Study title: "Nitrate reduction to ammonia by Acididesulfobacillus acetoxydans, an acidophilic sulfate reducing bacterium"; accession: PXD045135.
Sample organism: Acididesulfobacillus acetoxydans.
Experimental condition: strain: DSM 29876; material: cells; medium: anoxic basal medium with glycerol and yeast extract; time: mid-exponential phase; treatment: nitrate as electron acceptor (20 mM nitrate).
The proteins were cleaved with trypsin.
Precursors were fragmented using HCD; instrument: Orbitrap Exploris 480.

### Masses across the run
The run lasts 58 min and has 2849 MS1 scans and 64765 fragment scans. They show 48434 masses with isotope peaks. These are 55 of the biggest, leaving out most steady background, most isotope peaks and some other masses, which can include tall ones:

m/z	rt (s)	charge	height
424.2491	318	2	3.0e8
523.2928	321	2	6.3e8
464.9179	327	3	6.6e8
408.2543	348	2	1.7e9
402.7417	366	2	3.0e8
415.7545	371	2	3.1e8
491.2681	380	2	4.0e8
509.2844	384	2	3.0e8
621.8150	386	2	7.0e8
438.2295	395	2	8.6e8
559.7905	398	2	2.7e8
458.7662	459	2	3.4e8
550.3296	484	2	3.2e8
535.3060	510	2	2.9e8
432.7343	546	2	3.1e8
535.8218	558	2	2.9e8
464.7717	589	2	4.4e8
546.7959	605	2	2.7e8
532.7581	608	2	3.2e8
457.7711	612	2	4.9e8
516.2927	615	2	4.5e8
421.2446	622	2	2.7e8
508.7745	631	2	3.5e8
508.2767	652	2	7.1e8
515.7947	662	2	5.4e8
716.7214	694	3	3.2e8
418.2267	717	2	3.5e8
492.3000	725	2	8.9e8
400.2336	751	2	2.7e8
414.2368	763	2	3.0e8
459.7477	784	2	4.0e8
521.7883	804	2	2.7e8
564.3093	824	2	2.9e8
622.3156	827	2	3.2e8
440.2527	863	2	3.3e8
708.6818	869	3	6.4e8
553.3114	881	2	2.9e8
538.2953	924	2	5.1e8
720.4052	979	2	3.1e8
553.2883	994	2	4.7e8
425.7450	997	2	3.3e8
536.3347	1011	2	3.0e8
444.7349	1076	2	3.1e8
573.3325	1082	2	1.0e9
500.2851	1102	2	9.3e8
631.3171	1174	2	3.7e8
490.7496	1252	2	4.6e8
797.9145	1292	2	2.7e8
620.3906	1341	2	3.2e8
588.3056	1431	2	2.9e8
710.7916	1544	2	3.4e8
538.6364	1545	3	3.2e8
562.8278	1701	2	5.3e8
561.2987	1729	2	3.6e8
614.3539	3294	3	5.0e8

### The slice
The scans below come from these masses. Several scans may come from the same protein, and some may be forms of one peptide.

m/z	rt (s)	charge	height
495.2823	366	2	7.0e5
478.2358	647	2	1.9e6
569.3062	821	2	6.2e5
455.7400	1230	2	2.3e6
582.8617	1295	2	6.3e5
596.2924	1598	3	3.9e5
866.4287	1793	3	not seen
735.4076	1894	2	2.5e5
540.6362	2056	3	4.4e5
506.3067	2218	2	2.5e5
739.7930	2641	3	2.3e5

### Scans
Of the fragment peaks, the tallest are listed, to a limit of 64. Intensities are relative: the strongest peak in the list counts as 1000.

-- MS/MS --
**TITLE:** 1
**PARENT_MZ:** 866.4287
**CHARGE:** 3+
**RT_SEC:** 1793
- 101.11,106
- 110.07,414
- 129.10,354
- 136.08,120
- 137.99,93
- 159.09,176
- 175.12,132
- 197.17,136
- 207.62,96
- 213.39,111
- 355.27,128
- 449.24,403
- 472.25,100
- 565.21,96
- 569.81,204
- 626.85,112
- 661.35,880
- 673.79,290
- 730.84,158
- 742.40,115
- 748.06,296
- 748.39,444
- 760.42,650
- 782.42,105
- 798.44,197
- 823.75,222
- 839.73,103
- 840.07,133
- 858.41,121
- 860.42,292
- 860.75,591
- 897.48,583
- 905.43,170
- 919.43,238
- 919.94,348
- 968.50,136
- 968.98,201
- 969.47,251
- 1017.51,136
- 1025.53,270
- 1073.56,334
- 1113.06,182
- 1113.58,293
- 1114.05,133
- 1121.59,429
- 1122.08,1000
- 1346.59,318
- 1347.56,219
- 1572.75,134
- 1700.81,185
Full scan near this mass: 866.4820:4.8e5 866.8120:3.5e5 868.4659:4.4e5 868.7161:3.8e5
Peptide matches:
1. EGWAETNRDTGEILQHVGAFGGPR (prob. 0.90)
Protein: SAM-dependent methyltransferase (DEACI_0241, A0A8S0W9W5)
Peak labels: immonium H (110.07); immonium W (159.09); y1 (175.12); y9++ (449.24); y11++ (569.81); y7 (661.35); b12++ (673.79); y8 (760.42); precursor-H2O+++ (860.42); precursor-NH3+++ (860.75); y9 (897.48); b16++ (919.43); b16++ isotope (919.94); b17++ (968.98); y10 (1025.53); y21++ (1113.06); y11-NH3 (1121.59); b12 (1346.59); b14 (1572.75); b15 (1700.81)

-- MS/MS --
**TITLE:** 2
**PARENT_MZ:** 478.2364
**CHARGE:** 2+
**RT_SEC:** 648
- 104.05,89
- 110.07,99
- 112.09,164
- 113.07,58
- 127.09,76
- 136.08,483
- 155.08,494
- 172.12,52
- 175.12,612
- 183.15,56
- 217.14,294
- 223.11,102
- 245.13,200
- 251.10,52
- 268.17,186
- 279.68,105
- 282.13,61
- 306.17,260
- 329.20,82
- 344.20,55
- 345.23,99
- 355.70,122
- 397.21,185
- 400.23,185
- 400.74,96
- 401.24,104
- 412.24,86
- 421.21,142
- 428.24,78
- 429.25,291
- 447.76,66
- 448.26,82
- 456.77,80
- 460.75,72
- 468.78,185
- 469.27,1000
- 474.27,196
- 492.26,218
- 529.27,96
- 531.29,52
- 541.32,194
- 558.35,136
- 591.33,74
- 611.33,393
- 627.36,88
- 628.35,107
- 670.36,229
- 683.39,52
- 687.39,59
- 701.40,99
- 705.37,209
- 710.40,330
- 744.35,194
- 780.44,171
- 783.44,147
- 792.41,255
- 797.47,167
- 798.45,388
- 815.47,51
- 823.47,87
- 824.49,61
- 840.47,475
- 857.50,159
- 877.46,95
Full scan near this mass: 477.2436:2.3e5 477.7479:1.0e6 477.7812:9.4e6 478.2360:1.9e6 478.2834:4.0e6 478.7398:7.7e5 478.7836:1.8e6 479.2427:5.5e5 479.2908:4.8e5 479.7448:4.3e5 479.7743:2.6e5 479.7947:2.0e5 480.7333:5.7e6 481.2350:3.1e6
Peptide matches:
1. YSNVYGPR (prob. 0.99)
Protein: NAD dependent epimerase/dehydratase family (DEACI_2861, A0A8S0W423)
Peak labels: immonium R-NH3 (112.09); immonium Y (136.08); y1 (175.12); a2 (223.11); b2 (251.10); y3 (329.20); y4 (492.26); y5 (591.33); y6 (705.37); y7 (792.41)
Probably co-isolated: MLVHEGLR/2 at m/z 477.76, with b2 (245.13); b3 (344.20); y3 (345.23); y4 (474.27); y5 (611.33); y6 (710.40)

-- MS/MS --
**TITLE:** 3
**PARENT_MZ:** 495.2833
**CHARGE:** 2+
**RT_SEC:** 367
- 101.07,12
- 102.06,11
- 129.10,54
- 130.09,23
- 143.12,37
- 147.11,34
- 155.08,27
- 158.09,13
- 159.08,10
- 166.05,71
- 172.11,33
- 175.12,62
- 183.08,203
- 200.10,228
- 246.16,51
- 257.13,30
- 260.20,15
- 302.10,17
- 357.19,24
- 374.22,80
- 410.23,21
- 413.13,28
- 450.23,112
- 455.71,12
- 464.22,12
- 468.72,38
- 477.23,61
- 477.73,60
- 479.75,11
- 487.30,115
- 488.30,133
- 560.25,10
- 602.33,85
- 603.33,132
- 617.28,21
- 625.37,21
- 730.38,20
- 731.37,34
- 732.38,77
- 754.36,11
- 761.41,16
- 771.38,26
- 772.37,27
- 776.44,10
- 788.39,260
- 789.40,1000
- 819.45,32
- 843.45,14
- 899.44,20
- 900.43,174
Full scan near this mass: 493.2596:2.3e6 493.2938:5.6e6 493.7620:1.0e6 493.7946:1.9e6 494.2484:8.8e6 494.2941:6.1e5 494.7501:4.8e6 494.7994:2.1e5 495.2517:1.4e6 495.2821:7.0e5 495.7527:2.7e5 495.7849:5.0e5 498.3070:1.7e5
Peptide matches:
1. AVGHHDILK (prob. 0.90)
Protein: Addiction module toxin, Txe/YoeB (DEACI_2882, A0A8S0W966)
Peak labels: y1-H2O (129.10); y1-NH3 (130.09); a2 (143.12); y1 (147.11); y2 (260.20); y7++ (410.23); y4 (488.30); b6 (617.28); y5 (625.37); b7 (730.38); y7 (819.45); b8 (843.45)
Probably co-isolated: AQGEDIQAR/2 at m/z 494.25, with y1 (175.12); b2 (200.10); y2 (246.16); b3 (257.13); y3 (374.22); y4 (487.30); y5 (602.33); y6 (731.37); y7 (788.39)

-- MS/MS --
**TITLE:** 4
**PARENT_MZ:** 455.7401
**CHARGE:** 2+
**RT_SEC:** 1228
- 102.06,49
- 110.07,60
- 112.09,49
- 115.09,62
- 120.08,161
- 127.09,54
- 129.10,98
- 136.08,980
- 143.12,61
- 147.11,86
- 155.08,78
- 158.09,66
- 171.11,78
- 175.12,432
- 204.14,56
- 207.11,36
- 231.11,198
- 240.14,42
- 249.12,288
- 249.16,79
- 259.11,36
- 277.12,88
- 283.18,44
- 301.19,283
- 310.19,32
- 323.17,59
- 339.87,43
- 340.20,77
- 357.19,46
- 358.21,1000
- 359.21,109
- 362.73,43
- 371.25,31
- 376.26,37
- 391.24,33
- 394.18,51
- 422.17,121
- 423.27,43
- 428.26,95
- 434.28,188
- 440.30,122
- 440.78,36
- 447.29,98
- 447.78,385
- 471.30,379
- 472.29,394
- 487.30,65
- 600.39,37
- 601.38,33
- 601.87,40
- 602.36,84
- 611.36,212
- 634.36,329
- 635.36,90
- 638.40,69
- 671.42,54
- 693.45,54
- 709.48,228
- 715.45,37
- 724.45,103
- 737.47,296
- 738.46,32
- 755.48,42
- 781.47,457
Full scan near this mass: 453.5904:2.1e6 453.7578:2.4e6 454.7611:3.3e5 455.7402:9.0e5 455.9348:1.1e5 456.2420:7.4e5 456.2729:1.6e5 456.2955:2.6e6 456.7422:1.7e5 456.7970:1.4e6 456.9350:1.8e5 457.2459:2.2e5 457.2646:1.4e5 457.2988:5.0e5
Peptide matches:
1. EFYLGPGK (prob. 0.99)
Protein: CO dehydrogenase flavoprotein C-terminal domain (DEACI_0300, A0A8S0W5B7)
Peak labels: a1 (102.06); immonium F (120.08); internal GP-CO (127.09); y1-H2O (129.10); immonium Y (136.08); internal LG-CO (143.12); y1 (147.11); internal GP (155.08); internal LG (171.11); y2 (204.14); a2 (249.12); b2-H2O (259.11); b2 (277.12); y3-H2O (283.18); y3 (301.19); y4-H2O (340.20); y4 (358.21); b3-H2O (422.17); y5 (471.30); y6 (634.36)

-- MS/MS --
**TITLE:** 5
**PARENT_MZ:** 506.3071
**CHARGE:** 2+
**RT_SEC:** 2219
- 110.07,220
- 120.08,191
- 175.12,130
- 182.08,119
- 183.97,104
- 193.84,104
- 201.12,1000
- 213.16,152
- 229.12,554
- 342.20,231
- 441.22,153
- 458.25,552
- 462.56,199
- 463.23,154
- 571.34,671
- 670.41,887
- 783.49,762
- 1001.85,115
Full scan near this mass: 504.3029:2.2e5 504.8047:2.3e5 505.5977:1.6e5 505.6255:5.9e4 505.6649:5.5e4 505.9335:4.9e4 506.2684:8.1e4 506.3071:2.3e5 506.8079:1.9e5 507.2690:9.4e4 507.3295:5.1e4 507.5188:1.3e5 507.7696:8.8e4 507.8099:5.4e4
Peptide matches:
1. DILVIPWR (prob. 0.99)
Protein: Sporulation protein, YlmC/YmxH family (DEACI_0971, A0A8S0XCJ3)
Peak labels: y1 (175.12); a2 (201.12); internal LV (213.16); b2 (229.12); b3 (342.20); y3-NH3 (441.22); y3 (458.25); y4 (571.34); y5 (670.41); y6 (783.49)

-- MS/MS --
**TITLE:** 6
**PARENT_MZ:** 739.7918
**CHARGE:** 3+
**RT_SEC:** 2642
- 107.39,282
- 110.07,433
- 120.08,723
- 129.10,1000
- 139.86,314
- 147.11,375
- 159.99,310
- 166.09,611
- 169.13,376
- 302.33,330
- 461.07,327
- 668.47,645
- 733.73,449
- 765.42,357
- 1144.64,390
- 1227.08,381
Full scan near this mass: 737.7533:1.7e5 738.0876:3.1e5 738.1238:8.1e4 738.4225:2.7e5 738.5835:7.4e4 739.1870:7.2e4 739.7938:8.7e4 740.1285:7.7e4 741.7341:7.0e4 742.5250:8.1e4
Peptide matches: unassigned

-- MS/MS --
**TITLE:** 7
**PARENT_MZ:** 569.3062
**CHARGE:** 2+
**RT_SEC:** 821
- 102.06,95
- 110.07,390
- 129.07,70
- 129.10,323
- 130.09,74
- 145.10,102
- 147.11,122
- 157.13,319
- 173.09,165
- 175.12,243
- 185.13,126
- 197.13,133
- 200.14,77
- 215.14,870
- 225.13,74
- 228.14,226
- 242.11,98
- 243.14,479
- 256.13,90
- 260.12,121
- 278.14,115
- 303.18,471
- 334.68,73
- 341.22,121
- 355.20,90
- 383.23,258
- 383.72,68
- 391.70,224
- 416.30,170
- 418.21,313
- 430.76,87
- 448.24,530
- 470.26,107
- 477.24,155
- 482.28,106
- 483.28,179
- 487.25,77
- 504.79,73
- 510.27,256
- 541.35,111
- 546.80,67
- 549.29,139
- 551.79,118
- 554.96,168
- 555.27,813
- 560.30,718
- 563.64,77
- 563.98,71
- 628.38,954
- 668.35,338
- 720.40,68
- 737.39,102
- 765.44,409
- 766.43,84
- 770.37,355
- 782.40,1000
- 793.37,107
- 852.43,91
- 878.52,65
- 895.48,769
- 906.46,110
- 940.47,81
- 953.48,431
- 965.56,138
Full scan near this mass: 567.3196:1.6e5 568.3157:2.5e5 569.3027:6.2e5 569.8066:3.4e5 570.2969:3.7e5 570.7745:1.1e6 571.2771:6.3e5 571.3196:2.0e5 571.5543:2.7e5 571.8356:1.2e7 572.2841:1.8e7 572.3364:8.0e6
Peptide matches:
1. EIINLHDGAR (prob. 0.99)
Protein: Sporulation protein, YlmC/YmxH family (DEACI_0971, A0A8S0XCJ3)
Peak labels: a1 (102.06); immonium H (110.07); internal GA (129.07); y1 (175.12); internal IN-CO (200.14); a2 (215.14); b2-H2O (225.13); internal IN (228.14); b2 (243.14); y5++ (278.14); y3 (303.18); y6++ (334.68); internal IIN (341.22); y7++ (391.70); y4 (418.21); y8++ (448.24); b4 (470.26); y9++ (504.79); y5 (555.27); precursor-H2O++ (560.30); y6 (668.35); b6 (720.40); y7 (782.40); y8 (895.48)

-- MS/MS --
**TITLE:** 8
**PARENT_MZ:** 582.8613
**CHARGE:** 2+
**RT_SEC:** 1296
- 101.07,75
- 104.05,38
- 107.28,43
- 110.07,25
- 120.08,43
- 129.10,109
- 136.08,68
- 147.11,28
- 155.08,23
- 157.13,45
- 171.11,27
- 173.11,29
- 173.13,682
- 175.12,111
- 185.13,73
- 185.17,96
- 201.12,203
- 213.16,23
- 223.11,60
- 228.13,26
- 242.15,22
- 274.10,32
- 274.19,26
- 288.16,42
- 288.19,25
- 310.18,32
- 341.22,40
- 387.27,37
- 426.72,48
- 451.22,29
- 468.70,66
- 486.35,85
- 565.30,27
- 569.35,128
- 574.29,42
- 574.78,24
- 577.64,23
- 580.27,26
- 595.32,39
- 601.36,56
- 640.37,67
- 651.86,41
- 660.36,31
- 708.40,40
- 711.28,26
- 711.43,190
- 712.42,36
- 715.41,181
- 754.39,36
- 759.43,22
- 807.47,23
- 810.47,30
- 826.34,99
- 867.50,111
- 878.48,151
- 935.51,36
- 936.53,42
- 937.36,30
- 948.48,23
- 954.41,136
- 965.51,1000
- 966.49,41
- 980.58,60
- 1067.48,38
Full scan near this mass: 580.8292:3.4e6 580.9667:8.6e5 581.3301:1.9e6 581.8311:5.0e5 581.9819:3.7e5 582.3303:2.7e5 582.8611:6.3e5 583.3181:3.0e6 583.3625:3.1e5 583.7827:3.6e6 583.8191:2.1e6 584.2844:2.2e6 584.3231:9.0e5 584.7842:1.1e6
Peptide matches:
1. IALGVAAPTPVR (prob. 0.90)
Protein: CO dehydrogenase flavoprotein C-terminal domain (DEACI_0300, A0A8S0W5B7)
Peak labels: a2 (157.13); y1 (175.12); b2 (185.13); y2 (274.19); y5 (569.35); y6 (640.37); y8 (810.47); y9 (867.50); y10 (980.58)
Probably co-isolated: VLQDMEFER/2 at m/z 583.78, with b2 (213.16); b3 (341.22); y4 (580.27); y6 (826.34); y8 (1067.48)

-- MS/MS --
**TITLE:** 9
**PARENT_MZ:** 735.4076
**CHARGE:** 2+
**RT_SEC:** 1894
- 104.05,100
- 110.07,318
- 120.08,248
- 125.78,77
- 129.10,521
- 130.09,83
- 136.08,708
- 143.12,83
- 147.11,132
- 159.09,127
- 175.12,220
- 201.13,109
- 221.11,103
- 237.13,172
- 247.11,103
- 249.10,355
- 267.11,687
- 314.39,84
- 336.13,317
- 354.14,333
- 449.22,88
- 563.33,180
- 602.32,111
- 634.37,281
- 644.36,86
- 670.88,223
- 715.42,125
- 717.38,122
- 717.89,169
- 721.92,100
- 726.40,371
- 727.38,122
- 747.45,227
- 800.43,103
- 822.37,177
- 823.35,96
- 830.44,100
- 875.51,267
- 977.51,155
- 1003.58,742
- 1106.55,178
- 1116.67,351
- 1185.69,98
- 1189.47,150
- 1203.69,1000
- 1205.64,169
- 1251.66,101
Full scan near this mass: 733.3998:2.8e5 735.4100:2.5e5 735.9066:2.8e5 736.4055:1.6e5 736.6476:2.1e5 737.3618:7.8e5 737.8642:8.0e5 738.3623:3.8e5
Peptide matches:
1. EHSIQQLAQLFR (prob. 0.90)
Protein: NAD dependent epimerase/dehydratase family (DEACI_2861, A0A8S0W423)
Peak labels: immonium H (110.07); immonium F (120.08); y1 (175.12); internal SI (201.13); b2-H2O (249.10); b2 (267.11); b3-H2O (336.13); b3 (354.14); b4-H2O (449.22); y4 (563.33); y5 (634.37); y11++ (670.88); precursor-H2O++ (726.40); y6 (747.45); y7 (875.51); y8 (1003.58); y9 (1116.67); y10-H2O (1185.69); y10 (1203.69)

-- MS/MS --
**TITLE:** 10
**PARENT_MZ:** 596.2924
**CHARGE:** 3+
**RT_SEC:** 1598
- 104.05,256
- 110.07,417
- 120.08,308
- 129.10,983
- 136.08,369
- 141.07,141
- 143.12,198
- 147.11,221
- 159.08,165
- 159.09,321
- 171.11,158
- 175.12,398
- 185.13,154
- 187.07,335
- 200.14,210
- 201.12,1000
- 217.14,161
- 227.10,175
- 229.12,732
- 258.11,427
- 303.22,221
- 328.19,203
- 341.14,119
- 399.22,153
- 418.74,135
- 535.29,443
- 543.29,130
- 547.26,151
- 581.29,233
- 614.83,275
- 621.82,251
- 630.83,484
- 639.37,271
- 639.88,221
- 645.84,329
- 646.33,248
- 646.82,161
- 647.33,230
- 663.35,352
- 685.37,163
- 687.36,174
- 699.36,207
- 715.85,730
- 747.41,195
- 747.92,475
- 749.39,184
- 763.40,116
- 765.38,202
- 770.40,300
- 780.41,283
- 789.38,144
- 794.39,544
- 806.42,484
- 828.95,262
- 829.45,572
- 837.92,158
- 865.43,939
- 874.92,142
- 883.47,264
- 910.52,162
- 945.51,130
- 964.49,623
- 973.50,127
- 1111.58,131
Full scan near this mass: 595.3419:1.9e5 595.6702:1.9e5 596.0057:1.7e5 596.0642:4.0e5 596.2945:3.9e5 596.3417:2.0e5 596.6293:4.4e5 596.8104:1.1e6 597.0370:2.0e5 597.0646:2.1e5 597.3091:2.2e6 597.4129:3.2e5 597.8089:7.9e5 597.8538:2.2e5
Peptide matches:
1. ADAVGMMEVLAGHSDKR (prob. 0.99)
Protein: SAM-dependent methyltransferase (DEACI_0241, A0A8S0W9W5)
Peak labels: immonium M (104.05); immonium H (110.07); a2 (159.08); y1 (175.12); b2 (187.07); b3 (258.11); y2 (303.22); y11++ (621.82); y6 (699.36); y13++ (715.85); y14++ (765.38); y7 (770.40); y8 (883.47); y10 (1111.58)
Probably co-isolated: DIVAMQGPFSK/2 at m/z 596.81, with y1 (147.11); b2 (229.12); b3 (328.19); b4 (399.22); y5 (535.29); y6 (663.35); y7 (794.39); y8 (865.43); y9 (964.49)

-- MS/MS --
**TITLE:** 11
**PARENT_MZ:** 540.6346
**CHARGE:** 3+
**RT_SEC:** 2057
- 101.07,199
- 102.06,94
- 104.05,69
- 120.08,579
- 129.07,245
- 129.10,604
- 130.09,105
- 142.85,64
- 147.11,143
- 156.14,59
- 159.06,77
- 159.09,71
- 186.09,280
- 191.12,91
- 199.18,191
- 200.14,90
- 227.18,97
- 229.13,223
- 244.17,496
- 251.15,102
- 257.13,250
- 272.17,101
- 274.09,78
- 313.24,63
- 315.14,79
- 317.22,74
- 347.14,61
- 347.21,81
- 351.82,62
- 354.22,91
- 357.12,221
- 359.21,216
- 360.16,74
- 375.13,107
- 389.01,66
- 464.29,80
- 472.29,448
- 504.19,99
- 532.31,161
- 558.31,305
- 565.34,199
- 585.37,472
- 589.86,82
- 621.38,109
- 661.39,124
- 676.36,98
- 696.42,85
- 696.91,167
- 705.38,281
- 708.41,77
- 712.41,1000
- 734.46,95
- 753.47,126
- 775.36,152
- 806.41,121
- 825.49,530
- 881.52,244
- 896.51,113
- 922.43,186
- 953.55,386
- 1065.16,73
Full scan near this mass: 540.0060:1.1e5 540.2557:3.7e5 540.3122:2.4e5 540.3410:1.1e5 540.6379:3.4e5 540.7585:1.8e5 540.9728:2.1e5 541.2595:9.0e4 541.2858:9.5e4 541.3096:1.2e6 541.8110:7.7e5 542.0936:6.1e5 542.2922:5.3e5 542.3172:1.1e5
Peptide matches:
1. TKPFDADFLLLSPR (prob. 0.90)
Protein: Addiction module toxin, Txe/YoeB (DEACI_2882, A0A8S0W966)
Peak labels: immonium F (120.08); y2 (272.17); y3 (359.21); y4 (472.29); y5 (585.37); b7 (775.36); b8 (922.43)
Probably co-isolated: GAGAIFTFGLK/2 at m/z 541.31, with b2 (129.07); y1 (147.11); b3 (186.09); b4 (257.13); y5 (565.34); y6 (712.41); y7 (825.49); y9 (953.55)

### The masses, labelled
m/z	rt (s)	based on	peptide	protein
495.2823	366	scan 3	AVGHHDILK	Addiction module toxin, Txe/YoeB (A0A8S0W966)
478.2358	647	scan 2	YSNVYGPR	NAD dependent epimerase/dehydratase family (A0A8S0W423)
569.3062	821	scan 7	EIINLHDGAR	Sporulation protein, YlmC/YmxH family (A0A8S0XCJ3)
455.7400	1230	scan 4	EFYLGPGK	CO dehydrogenase flavoprotein C-terminal domain (A0A8S0W5B7)
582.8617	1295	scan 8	IALGVAAPTPVR	CO dehydrogenase flavoprotein C-terminal domain (A0A8S0W5B7)
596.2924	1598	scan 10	ADAVGMMEVLAGHSDKR	SAM-dependent methyltransferase (A0A8S0W9W5)
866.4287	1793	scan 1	EGWAETNRDTGEILQHVGAFGGPR	SAM-dependent methyltransferase (A0A8S0W9W5)
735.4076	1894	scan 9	EHSIQQLAQLFR	NAD dependent epimerase/dehydratase family (A0A8S0W423)
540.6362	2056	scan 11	TKPFDADFLLLSPR	Addiction module toxin, Txe/YoeB (A0A8S0W966)
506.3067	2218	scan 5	DILVIPWR	Sporulation protein, YlmC/YmxH family (A0A8S0XCJ3)
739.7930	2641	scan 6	unlabelled	-

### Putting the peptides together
- Scans 1 and 10: 2 peptides of SAM-dependent methyltransferase (DEACI_0241, A0A8S0W9W5). These scans cover residues 65-81 and 170-193 of its 266 residues.
- Scans 2 and 9: 2 peptides of NAD dependent epimerase/dehydratase family (DEACI_2861, A0A8S0W423). These scans cover residues 171-178 and 241-252 of its 320 residues.
- Scans 3 and 11: 2 peptides of Addiction module toxin, Txe/YoeB (DEACI_2882, A0A8S0W966). These scans cover residues 7-20 and 75-83 of its 85 residues.
- Scans 4 and 8: 2 peptides of CO dehydrogenase flavoprotein C-terminal domain (DEACI_0300, A0A8S0W5B7). These scans cover residues 150-157 and 216-227 of its 294 residues.
- Scans 5 and 7: 2 peptides of Sporulation protein, YlmC/YmxH family (DEACI_0971, A0A8S0XCJ3). These scans cover residues 18-27 and 65-72 of its 104 residues.